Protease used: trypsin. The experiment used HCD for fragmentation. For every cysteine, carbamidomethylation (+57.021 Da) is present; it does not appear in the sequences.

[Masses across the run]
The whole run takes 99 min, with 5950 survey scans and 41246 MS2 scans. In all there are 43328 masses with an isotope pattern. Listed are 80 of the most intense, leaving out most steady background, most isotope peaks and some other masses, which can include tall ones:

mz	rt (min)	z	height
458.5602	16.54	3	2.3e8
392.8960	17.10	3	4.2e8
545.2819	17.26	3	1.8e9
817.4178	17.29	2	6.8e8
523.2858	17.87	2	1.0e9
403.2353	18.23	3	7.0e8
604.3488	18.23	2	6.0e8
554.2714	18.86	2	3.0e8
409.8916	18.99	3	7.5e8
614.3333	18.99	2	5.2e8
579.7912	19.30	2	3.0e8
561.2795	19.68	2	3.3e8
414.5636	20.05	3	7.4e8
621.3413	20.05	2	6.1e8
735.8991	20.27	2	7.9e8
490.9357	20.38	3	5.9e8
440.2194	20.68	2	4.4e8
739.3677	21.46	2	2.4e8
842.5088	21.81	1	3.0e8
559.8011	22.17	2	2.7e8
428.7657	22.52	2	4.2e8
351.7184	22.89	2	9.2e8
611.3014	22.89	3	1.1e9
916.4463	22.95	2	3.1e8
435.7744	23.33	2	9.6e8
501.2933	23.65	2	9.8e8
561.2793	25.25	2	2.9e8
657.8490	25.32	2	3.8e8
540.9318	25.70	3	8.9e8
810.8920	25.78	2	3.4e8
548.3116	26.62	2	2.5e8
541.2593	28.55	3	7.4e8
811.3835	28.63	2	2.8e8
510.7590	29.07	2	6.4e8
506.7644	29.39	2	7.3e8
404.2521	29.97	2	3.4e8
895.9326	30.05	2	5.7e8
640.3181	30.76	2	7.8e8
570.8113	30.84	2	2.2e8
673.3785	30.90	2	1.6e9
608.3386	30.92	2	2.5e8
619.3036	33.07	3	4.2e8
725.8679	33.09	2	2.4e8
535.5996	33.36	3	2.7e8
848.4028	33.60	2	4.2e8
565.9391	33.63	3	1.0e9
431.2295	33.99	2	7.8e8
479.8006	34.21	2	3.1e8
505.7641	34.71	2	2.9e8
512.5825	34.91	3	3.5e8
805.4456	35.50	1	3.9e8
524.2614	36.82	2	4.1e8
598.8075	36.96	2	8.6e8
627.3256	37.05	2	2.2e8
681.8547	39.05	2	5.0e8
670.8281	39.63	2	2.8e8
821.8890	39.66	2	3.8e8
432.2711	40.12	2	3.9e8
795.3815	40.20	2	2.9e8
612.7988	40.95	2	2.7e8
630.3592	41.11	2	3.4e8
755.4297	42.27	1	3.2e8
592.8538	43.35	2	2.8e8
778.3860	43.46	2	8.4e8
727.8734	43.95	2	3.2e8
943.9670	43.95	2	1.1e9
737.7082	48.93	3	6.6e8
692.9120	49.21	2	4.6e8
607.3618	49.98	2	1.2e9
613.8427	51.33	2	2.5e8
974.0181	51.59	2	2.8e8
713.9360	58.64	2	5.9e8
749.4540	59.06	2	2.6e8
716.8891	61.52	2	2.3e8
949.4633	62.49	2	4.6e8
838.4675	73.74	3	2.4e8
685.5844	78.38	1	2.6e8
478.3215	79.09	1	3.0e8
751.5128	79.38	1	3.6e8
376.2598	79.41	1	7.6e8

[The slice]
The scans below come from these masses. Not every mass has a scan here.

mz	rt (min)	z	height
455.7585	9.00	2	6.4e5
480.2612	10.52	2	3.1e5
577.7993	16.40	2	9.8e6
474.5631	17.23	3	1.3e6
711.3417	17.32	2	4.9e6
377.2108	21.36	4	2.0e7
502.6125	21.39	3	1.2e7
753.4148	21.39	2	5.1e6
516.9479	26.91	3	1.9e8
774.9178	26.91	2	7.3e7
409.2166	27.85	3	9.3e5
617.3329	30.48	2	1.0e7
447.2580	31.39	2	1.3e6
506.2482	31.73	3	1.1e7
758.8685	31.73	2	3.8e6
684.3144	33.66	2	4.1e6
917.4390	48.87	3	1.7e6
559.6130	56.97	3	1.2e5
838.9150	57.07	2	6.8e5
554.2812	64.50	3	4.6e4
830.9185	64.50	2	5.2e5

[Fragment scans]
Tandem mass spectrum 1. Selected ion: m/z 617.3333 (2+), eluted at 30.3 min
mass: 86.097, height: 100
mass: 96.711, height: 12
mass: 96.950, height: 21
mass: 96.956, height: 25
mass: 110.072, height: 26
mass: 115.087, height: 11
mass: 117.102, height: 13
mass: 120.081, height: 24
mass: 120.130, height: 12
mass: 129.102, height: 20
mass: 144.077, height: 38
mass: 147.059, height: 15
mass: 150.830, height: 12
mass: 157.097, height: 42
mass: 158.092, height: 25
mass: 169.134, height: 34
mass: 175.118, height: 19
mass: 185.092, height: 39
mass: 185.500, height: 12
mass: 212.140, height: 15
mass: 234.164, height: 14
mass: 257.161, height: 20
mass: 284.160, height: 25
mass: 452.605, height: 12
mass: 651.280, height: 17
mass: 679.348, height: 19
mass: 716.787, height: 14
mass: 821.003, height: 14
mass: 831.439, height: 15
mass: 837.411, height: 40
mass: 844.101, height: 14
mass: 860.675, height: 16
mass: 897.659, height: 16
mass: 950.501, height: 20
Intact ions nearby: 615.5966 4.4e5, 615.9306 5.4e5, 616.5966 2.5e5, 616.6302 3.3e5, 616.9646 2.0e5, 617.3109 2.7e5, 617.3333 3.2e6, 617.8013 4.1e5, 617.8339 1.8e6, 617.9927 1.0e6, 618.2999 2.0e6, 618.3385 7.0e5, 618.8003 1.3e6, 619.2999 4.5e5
Sequences that fit:
* SPVLSANIYNR, probability 0.99
Identified fragments: 86.10 -> L/I immonium; 157.10 -> a2; 837.41 -> y7; 185.09 -> b2; 284.16 -> b3; 158.09 -> y1-17; 950.50 -> y8; 679.35 -> y5; 175.12 -> y1

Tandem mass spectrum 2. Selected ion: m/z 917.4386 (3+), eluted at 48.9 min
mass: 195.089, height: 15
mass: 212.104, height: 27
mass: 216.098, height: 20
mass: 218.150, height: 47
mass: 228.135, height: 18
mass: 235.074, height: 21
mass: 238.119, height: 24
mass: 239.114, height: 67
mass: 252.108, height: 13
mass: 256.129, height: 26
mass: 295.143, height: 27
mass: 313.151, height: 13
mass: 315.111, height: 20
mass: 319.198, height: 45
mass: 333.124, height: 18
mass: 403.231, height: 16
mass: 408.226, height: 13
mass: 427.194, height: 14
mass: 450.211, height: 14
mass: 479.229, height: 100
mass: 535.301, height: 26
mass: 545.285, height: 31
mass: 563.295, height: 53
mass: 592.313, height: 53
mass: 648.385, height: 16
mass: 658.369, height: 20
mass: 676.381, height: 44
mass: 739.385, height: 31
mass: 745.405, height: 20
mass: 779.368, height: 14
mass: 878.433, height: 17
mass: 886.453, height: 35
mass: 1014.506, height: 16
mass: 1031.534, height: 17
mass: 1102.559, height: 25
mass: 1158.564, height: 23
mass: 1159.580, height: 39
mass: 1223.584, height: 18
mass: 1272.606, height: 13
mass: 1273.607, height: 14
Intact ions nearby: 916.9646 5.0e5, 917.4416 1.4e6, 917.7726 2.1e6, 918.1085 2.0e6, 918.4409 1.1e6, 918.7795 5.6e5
Sequences that fit:
* HTGPGILSM(ox)ANAGPGTNGSQFFICTAK, probability 0.99
Identified fragments: 479.23 -> y4; 239.11 -> b2; 592.31 -> y5; 563.30 -> b6; 218.15 -> y2; 319.20 -> y3; 676.38 -> b7; 886.45 -> y7; 545.29 -> b6-18; 739.39 -> y6; 295.14 -> int(FF); 212.10 -> int(GPG); 256.13 -> int(TGP); 535.30 -> a6; 1102.56 -> b12-64; 238.12 -> int(TGP-18); 1158.56 -> y10; 235.07 -> int(SM(ox)); 745.41 -> b8-18; 658.37 -> b7-18; 216.10 -> int(TN); 1223.58 -> b13; 333.12 -> int(M(ox)AN); 1031.53 -> b11-64; 648.39 -> a7; 1014.51 -> y8; 427.19 -> int(PGTNG); 1273.61 -> y11 isotope; 450.21 -> b5; 313.15 -> int(TGPG); 408.23 -> int(FFI); 1272.61 -> y11

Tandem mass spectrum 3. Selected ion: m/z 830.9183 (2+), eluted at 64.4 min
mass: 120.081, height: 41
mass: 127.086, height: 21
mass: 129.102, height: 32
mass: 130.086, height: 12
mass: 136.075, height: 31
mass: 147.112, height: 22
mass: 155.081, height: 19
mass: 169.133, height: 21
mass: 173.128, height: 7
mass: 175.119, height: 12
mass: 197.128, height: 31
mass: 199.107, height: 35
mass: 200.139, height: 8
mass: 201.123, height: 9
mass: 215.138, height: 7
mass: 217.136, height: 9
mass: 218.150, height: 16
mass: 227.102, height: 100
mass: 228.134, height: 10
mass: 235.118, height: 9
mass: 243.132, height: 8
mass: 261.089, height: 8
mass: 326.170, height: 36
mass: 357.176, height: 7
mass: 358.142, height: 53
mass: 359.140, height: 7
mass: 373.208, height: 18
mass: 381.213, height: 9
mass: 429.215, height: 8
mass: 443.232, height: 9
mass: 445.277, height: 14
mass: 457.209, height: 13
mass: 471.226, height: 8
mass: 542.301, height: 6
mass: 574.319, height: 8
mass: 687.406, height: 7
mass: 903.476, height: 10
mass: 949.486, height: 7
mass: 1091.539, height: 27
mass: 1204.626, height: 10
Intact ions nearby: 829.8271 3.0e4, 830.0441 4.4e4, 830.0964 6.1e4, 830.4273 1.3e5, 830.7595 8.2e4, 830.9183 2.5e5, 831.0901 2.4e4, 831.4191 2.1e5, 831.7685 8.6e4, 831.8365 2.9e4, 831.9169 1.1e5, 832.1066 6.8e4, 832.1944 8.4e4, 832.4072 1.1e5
Sequences that fit:
* VPEMIGMSELENLAK, probability 0.99
Identified fragments: 358.14 -> int(PEM); 326.17 -> b3; 129.10 -> y1-18; 197.13 -> b2; 1091.54 -> y10; 147.11 -> y1; 169.13 -> a2; 218.15 -> y2; 445.28 -> y4; 457.21 -> b4; 130.09 -> y1-17; 903.48 -> y8; 1204.63 -> y11; 201.12 -> y2-17; 443.23 -> y8-18^2+; 200.14 -> y2-18; 574.32 -> y5; 429.22 -> a4; 471.23 -> int(PEMI); 357.18 -> int(LEN); 687.41 -> y6

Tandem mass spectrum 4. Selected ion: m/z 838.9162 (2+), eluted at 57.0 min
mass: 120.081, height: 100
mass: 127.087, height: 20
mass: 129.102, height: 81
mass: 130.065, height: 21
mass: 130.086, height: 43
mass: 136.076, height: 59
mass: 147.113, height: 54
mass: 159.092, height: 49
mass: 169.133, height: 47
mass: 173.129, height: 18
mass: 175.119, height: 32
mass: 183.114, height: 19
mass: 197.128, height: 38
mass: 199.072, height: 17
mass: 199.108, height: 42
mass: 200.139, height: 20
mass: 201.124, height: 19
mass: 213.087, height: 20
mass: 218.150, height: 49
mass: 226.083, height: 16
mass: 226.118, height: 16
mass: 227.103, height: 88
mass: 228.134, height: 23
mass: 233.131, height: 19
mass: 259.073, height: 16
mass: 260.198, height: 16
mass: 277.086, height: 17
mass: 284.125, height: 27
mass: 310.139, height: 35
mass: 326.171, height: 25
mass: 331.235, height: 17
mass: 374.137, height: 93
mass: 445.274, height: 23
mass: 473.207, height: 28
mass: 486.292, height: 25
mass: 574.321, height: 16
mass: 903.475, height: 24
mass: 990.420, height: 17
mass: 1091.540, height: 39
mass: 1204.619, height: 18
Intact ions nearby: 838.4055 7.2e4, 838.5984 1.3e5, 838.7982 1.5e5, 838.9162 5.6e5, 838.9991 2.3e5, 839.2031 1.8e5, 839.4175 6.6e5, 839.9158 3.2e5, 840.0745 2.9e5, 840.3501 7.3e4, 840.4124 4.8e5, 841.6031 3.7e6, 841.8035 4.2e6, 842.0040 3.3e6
Against scan 3, this peptide measures about 16.00 Da heavier. Recurring here: scan 3's b3, y1, y2, y4, y5, y8, y10 and y11. Moved by the same mass: scan 3's b4 to 473.21.
Sequences that fit:
* VPEM(ox)IGMSELENLAK, probability 0.99
Identified fragments: 374.14 -> int(PEM(ox)); 129.10 -> y1-18; 147.11 -> y1; 218.15 -> y2; 169.13 -> a2; 130.09 -> y1-17; 1091.54 -> y10; 197.13 -> b2; 473.21 -> b4; 326.17 -> b3; 903.48 -> y8; 445.27 -> y4; 200.14 -> y2-18; 201.12 -> y2-17; 1204.62 -> y11; 990.42 -> b9; 331.24 -> y3; 574.32 -> y5

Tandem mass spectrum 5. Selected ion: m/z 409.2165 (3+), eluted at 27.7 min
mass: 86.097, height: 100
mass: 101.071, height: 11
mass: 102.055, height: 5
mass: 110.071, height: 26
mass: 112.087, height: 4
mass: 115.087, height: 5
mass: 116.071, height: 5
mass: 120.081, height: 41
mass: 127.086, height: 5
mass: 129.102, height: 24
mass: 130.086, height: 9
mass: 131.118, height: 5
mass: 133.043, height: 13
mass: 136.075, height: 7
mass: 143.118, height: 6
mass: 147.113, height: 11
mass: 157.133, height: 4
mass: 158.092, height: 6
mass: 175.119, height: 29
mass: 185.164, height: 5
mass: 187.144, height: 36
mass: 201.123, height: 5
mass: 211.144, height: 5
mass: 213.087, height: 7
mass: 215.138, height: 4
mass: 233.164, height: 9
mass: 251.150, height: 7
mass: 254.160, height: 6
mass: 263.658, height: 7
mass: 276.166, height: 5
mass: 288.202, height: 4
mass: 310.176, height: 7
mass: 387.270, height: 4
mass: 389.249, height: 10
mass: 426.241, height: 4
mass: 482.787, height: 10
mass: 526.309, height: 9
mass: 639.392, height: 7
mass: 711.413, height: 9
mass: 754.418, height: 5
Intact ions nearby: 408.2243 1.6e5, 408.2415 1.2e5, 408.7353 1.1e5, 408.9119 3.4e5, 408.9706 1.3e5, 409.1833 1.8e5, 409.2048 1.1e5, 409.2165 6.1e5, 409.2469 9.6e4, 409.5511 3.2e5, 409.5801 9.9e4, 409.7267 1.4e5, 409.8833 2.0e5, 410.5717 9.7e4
Sequences that fit:
* TLCPDLHITR, probability 0.99
Identified fragments: 86.10 -> L/I immonium; 187.14 -> a2; 175.12 -> y1; 110.07 -> H immonium; 133.04 -> C(cam) immonium; 389.25 -> y3; 526.31 -> y4; 639.39 -> y5; 263.66 -> y4^2+; 251.15 -> int(LH); 213.09 -> int(PD); 158.09 -> y1-17; 276.17 -> y2; 754.42 -> y6; 215.14 -> b2; 112.09 -> R-17 immonium; 426.24 -> y7^2+

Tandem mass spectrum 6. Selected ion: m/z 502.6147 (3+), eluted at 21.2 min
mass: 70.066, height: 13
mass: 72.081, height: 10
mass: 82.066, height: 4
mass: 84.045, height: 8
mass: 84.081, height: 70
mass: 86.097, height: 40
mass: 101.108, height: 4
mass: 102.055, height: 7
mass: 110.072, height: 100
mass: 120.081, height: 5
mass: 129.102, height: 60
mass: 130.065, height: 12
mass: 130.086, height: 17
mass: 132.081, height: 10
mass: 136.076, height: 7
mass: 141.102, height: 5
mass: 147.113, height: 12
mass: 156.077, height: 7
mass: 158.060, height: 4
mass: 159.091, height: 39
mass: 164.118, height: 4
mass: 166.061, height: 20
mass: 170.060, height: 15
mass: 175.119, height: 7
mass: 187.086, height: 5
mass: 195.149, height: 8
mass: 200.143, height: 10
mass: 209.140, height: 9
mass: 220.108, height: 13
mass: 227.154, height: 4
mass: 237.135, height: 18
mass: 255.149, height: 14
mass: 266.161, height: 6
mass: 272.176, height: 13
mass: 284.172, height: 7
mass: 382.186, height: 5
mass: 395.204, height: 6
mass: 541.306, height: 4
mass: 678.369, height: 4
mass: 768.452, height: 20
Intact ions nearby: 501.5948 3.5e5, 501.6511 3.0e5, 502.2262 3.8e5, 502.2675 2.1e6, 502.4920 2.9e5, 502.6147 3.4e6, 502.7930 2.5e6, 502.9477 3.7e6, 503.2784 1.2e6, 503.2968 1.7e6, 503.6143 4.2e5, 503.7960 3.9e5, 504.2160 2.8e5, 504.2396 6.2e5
Sequences that fit:
* WLKLSAEHGSLHK, probability 0.90
Identified fragments: 110.07 -> H immonium; 84.08 -> K-17 immonium; 129.10 -> y1-18; 86.10 -> L/I immonium; 159.09 -> W immonium; 130.09 -> y1-17; 272.18 -> a2; 147.11 -> y1; 84.05 -> E-18 immonium; 102.06 -> E immonium; 284.17 -> y2; 266.16 -> y2-18; 395.20 -> y7-18^2+; 541.31 -> y5; 101.11 -> K immonium; 678.37 -> y6

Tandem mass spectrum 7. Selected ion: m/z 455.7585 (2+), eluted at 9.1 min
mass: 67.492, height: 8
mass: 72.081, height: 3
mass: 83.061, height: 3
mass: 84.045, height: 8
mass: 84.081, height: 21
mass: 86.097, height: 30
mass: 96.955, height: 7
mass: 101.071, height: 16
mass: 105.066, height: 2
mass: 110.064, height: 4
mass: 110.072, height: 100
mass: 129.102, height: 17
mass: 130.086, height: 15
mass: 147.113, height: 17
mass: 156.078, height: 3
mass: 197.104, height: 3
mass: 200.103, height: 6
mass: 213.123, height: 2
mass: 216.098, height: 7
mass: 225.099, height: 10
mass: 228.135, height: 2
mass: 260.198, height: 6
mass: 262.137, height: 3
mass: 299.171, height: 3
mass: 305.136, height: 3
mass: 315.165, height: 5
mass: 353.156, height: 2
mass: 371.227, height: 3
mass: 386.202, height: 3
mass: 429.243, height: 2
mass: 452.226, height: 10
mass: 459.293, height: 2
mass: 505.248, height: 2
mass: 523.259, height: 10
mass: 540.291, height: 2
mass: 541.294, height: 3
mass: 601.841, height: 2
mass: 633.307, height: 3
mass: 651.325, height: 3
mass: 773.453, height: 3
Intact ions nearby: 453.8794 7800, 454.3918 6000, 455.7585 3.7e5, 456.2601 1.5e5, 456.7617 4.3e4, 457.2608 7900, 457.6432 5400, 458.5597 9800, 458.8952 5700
Sequences that fit:
* HSQVAQIK, probability 0.99
Identified fragments: 110.07 -> H immonium; 86.10 -> L/I immonium; 84.08 -> K-17 immonium; 147.11 -> y1; 129.10 -> y1-18; 101.07 -> Q immonium; 130.09 -> y1-17; 225.10 -> b2; 523.26 -> b5; 452.23 -> b4; 84.05 -> Q-17 immonium; 216.10 -> int(SQ); 260.20 -> y2; 200.10 -> int(AQ); 315.17 -> int(SQV); 299.17 -> int(QVA); 262.14 -> b5^2+; 651.33 -> b6; 72.08 -> V immonium; 197.10 -> a2; 633.31 -> b6-18; 386.20 -> int(SQVA); 773.45 -> y7; 371.23 -> y3-17; 459.29 -> y4; 505.25 -> b5-18; 353.16 -> b3; 228.14 -> int(QV)

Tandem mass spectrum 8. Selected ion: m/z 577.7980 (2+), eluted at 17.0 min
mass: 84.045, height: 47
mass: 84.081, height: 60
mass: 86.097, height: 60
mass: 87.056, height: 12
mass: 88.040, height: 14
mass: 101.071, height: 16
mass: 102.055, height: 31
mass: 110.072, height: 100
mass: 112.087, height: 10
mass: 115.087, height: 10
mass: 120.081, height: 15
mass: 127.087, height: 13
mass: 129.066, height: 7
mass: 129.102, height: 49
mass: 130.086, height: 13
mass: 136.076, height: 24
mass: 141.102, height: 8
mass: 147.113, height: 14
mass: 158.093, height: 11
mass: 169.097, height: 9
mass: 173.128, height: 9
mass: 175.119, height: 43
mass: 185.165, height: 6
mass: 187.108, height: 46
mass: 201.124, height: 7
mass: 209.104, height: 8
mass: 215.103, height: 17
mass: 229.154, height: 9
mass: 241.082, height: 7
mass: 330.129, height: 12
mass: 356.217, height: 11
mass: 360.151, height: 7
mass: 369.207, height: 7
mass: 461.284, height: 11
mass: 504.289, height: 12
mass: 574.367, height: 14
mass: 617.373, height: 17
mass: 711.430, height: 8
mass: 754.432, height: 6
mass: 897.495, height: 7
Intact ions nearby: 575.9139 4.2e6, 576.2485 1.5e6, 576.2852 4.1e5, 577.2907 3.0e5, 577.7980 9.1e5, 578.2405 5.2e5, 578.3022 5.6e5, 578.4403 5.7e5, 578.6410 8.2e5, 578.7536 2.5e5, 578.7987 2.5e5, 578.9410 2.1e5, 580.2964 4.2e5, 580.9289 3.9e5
Sequences that fit:
* DVDAHLSK(carb)AR, probability 0.55
Identified fragments: 110.07 -> H immonium; 86.10 -> L/I immonium; 187.11 -> a2; 175.12 -> y1; 215.10 -> b2; 617.37 -> y5; 88.04 -> a1; 330.13 -> b3; 504.29 -> y4; 158.09 -> y1-17; 112.09 -> R-17 immonium; 173.13 -> int(LS-28); 209.10 -> int(AH); 201.12 -> int(LS); 369.21 -> y6-17^2+; 754.43 -> y6

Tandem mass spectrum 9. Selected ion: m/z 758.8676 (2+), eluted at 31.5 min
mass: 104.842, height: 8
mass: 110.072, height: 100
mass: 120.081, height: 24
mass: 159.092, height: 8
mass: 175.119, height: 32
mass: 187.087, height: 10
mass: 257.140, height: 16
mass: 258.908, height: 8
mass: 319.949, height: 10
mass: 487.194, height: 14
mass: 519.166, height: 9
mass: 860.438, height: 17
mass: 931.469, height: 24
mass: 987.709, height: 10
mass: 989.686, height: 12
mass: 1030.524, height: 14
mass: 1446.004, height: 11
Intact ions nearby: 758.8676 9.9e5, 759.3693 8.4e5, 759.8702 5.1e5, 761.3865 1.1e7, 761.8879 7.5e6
Sequences that fit:
* SDFHVAAQNSWVR, probability 0.90
Identified fragments: 110.07 -> H immonium; 175.12 -> y1; 931.47 -> y8; 120.08 -> F immonium; 860.44 -> y7; 487.19 -> b4; 159.09 -> W immonium

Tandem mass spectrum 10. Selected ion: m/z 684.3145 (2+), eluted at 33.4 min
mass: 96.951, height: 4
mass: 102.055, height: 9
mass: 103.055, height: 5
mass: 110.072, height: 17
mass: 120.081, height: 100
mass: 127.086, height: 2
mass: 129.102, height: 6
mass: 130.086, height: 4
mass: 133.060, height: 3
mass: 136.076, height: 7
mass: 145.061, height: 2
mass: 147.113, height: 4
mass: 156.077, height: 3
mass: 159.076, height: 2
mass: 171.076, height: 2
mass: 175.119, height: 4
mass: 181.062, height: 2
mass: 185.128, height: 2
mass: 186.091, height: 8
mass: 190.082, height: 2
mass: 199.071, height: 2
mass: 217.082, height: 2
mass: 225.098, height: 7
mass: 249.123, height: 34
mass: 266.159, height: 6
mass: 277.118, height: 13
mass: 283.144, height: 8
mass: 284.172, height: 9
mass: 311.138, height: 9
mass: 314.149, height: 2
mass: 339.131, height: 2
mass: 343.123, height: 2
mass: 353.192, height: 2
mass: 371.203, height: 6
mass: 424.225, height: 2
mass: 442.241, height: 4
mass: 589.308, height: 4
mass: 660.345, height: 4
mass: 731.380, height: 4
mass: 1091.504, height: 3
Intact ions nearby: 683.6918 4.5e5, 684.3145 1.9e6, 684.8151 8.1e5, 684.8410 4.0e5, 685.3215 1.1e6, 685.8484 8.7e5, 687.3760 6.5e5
Sequences that fit:
* FESGTDAAFASHK, probability 0.99
Identified fragments: 120.08 -> F immonium; 249.12 -> a2; 110.07 -> H immonium; 277.12 -> b2; 102.06 -> E immonium; 284.17 -> y2; 225.10 -> int(SH); 129.10 -> y1-18; 371.20 -> y3; 266.16 -> y2-18; 130.09 -> y1-17; 147.11 -> y1; 442.24 -> y4; 660.35 -> y6; 589.31 -> y5; 731.38 -> y7; 1091.50 -> y11; 199.07 -> int(ES-18); 424.23 -> y4-18; 159.08 -> int(GT); 217.08 -> int(ES); 353.19 -> y3-18; 145.06 -> int(SG)

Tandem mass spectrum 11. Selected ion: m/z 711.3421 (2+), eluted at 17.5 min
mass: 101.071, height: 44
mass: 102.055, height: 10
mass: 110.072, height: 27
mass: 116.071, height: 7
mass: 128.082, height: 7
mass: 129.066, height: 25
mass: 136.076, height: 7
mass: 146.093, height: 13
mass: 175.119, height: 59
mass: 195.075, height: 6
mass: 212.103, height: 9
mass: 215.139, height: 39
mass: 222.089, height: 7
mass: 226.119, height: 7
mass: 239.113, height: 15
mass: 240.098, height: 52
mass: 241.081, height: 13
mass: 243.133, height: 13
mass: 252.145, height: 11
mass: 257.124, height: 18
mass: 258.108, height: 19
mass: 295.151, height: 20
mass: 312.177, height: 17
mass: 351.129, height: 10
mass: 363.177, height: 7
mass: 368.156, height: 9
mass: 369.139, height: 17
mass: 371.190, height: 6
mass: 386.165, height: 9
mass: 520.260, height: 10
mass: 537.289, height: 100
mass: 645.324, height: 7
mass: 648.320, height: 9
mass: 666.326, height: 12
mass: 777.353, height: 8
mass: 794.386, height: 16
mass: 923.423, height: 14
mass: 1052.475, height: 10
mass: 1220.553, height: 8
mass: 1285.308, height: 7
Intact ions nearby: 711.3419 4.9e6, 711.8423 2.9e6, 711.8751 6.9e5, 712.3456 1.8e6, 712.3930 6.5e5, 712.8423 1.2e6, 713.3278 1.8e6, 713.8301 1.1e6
Sequences that fit:
* LEQQEQEPQHR, probability 0.99
Identified fragments: 537.29 -> y4; 175.12 -> y1; 240.10 -> int(EQ-18); 101.07 -> Q immonium; 215.14 -> a2; 110.07 -> H immonium; 295.15 -> y2-17; 258.11 -> int(EQ); 257.12 -> int(QQ); 312.18 -> y2; 794.39 -> y6; 923.42 -> y7; 243.13 -> b2; 666.33 -> y5; 102.06 -> E immonium; 520.26 -> y4-17; 386.17 -> int(EQQ); 368.16 -> int(EQQ-18); 648.32 -> y5-18; 777.35 -> y6-17; 226.12 -> int(PQ); 363.18 -> int(PQH); 371.19 -> b3

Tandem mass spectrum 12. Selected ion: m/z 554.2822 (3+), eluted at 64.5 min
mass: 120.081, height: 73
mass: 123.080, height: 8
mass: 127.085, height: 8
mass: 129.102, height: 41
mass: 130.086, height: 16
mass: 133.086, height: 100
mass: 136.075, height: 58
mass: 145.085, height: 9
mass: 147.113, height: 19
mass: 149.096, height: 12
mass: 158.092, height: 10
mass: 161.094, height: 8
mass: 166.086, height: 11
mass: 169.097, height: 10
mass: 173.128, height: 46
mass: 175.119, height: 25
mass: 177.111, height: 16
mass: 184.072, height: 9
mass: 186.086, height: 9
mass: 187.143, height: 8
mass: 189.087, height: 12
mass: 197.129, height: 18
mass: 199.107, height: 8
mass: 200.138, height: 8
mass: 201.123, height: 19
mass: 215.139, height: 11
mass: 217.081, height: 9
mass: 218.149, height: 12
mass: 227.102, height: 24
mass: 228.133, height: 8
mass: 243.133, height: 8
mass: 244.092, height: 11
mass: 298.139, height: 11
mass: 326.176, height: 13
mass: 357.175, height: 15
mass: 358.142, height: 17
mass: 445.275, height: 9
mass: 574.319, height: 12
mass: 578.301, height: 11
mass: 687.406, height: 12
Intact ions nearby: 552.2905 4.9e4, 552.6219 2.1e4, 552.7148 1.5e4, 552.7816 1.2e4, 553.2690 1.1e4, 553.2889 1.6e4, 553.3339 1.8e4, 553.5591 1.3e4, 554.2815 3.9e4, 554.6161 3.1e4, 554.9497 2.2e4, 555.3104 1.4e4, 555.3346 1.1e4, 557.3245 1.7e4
Same neutral mass as scan 3, at another charge and at about the same time. Recurring here: scan 3's b2, b3, y1, y2, y4, y5 and y6.
Sequences that fit:
* VPEMIGMSELENLAK, probability 0.99
Identified fragments: 129.10 -> y1-18; 201.12 -> y2-17; 147.11 -> y1; 197.13 -> b2; 130.09 -> y1-17; 326.18 -> b3; 687.41 -> y6; 574.32 -> y5; 218.15 -> y2; 445.28 -> y4; 200.14 -> y2-18

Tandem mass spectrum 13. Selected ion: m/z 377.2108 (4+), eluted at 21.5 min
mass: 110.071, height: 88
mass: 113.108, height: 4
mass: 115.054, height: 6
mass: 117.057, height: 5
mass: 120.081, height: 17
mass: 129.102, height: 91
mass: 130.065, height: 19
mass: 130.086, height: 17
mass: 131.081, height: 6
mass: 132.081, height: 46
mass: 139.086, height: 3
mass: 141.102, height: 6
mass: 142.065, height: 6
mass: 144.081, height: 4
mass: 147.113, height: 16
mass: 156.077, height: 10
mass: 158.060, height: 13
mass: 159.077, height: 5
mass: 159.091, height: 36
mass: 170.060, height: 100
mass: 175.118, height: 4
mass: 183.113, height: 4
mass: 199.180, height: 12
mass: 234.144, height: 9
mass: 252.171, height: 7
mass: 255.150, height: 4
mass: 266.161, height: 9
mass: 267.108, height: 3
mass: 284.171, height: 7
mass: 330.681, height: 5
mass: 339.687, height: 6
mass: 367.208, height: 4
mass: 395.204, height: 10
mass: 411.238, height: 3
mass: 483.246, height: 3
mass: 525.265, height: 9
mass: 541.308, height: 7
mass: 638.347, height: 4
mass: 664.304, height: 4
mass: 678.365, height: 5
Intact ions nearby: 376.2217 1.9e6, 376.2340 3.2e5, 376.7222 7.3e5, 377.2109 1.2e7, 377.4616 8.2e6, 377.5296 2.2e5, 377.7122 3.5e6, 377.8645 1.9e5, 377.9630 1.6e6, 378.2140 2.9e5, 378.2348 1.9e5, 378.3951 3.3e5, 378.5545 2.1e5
The same neutral mass as scan 6, at another charge and at about the same time. The peaks in common include scan 6's y1, y2, y5 and y6.
Sequences that fit:
* WLKLSAEHGSLHK, probability 0.90
Identified fragments: 129.10 -> y1-18; 110.07 -> H immonium; 159.09 -> W immonium; 130.09 -> y1-17; 147.11 -> y1; 395.20 -> y7-18^2+; 266.16 -> y2-18; 541.31 -> y5; 284.17 -> y2; 339.69 -> y6^2+; 678.37 -> y6; 330.68 -> y6-18^2+; 483.25 -> y9^2+; 411.24 -> b3-17

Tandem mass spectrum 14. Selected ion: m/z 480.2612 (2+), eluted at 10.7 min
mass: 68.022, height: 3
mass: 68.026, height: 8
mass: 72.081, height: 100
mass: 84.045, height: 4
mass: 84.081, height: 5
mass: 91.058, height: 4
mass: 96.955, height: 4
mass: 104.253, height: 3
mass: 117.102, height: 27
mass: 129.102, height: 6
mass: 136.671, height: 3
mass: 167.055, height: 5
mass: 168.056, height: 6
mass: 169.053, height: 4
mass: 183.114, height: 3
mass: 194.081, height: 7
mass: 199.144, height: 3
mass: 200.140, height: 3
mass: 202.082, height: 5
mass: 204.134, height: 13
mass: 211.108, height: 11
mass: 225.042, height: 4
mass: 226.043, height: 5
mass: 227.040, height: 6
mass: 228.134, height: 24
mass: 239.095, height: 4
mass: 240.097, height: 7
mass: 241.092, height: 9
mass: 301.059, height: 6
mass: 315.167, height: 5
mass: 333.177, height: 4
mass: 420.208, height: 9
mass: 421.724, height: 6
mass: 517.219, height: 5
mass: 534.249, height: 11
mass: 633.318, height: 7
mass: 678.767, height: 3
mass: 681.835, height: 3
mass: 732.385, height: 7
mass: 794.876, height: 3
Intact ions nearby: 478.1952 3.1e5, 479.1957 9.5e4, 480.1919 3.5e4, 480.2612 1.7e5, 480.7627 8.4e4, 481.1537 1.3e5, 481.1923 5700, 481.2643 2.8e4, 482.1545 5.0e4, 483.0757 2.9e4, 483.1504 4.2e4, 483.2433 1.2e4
Sequences that fit:
* VQVVNSEGK, probability 0.99
Identified fragments: 72.08 -> V immonium; 228.13 -> b2; 204.13 -> y2; 211.11 -> b2-17; 534.25 -> y5; 420.21 -> y4; 732.39 -> y7; 633.32 -> y6; 421.72 -> y8-18^2+; 129.10 -> y1-18; 517.22 -> y5-17; 202.08 -> int(NS); 84.08 -> K-17 immonium; 315.17 -> y3-18; 333.18 -> y3; 84.05 -> E-18 immonium; 200.14 -> a2; 199.14 -> int(VV)

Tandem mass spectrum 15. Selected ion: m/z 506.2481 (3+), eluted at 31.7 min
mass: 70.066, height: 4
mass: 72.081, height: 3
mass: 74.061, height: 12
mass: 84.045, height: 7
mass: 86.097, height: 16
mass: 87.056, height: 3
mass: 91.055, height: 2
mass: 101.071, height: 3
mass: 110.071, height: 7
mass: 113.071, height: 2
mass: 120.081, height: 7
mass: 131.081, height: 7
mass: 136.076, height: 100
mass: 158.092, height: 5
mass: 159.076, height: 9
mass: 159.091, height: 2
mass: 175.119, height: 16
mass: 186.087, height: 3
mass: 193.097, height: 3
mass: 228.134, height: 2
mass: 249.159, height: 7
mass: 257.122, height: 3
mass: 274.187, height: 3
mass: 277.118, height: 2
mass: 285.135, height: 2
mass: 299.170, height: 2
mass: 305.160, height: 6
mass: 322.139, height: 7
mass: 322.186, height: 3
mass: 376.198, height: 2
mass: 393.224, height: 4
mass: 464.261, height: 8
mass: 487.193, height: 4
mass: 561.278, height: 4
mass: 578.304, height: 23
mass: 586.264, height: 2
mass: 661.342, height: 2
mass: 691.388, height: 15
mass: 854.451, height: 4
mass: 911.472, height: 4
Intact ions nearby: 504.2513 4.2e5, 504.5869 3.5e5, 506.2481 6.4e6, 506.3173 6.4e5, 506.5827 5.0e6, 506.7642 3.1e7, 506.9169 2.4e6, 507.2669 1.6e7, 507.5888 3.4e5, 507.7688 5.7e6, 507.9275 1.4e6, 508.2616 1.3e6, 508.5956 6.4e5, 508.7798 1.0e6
Sequences that fit:
* SDFHVAAQNSWVR, probability 0.90
Identified fragments: 175.12 -> y1; 322.14 -> a3; 84.05 -> Q-17 immonium; 120.08 -> F immonium; 110.07 -> H immonium; 158.09 -> y1-17; 487.19 -> b4; 72.08 -> V immonium; 101.07 -> Q immonium; 87.06 -> N immonium; 274.19 -> y2; 159.09 -> W immonium; 586.26 -> b5; 661.34 -> y5
Another precursor seems to contribute: TGYINAAFR (2+), giving 159.08 -> b2; 322.19 -> y2; 393.22 -> y3; 464.26 -> y4; 578.30 -> y5; 691.39 -> y6; 854.45 -> y7; 911.47 -> y8

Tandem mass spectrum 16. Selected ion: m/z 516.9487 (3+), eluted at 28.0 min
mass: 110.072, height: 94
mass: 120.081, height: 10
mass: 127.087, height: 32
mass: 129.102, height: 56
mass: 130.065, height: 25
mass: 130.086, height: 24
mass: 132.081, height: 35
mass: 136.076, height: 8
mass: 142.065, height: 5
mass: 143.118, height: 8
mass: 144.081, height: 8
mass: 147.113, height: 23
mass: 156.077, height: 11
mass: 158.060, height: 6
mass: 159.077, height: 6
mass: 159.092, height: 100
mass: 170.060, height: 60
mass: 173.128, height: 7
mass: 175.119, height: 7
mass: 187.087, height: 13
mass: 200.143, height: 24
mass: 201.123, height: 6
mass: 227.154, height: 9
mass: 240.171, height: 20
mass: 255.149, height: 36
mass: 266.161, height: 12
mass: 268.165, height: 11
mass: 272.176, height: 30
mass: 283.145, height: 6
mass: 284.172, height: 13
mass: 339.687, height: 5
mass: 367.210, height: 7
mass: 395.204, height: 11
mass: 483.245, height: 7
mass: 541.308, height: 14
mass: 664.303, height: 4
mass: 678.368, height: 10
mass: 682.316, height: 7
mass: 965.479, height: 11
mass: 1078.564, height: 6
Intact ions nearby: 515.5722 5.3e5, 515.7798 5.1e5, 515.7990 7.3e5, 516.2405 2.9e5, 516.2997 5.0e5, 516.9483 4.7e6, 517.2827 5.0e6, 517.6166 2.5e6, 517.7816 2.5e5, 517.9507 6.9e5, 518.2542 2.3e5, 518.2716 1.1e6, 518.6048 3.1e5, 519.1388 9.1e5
Against scan 6, this peptide measures about 43.00 Da heavier. The peaks in common include that scan's y1, y2, y5 and y6.
Sequences that fit:
* WLK(carb)LSAEHGSLHK, probability 0.85
Identified fragments: 159.09 -> W immonium; 110.07 -> H immonium; 129.10 -> y1-18; 272.18 -> a2; 130.09 -> y1-17; 147.11 -> y1; 541.31 -> y5; 284.17 -> y2; 266.16 -> y2-18; 965.48 -> y9; 395.20 -> y7-18^2+; 678.37 -> y6; 173.13 -> int(LS-28); 483.25 -> y9^2+; 201.12 -> int(LS); 1078.56 -> y10; 159.08 -> int(SA); 339.69 -> y6^2+

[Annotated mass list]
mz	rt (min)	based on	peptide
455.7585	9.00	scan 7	HSQVAQIK
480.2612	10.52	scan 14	VQVVNSEGK
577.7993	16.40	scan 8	DVDAHLSK(carb)AR (uncertain)
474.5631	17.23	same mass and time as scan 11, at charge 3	LEQQEQEPQHR
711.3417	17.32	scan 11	LEQQEQEPQHR
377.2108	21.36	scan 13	WLKLSAEHGSLHK
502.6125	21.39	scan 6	WLKLSAEHGSLHK
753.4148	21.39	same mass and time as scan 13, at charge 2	WLKLSAEHGSLHK
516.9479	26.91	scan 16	WLK(carb)LSAEHGSLHK
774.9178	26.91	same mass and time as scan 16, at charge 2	WLK(carb)LSAEHGSLHK
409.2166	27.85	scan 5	TLCPDLHITR
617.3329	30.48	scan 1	SPVLSANIYNR
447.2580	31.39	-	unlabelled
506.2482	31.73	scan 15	SDFHVAAQNSWVR
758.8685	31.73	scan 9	SDFHVAAQNSWVR
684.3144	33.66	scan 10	FESGTDAAFASHK
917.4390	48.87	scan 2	HTGPGILSM(ox)ANAGPGTNGSQFFICTAK
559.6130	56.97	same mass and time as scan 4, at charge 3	VPEM(ox)IGMSELENLAK
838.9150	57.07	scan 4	VPEM(ox)IGMSELENLAK
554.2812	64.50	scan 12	VPEMIGMSELENLAK
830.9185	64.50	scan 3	VPEMIGMSELENLAK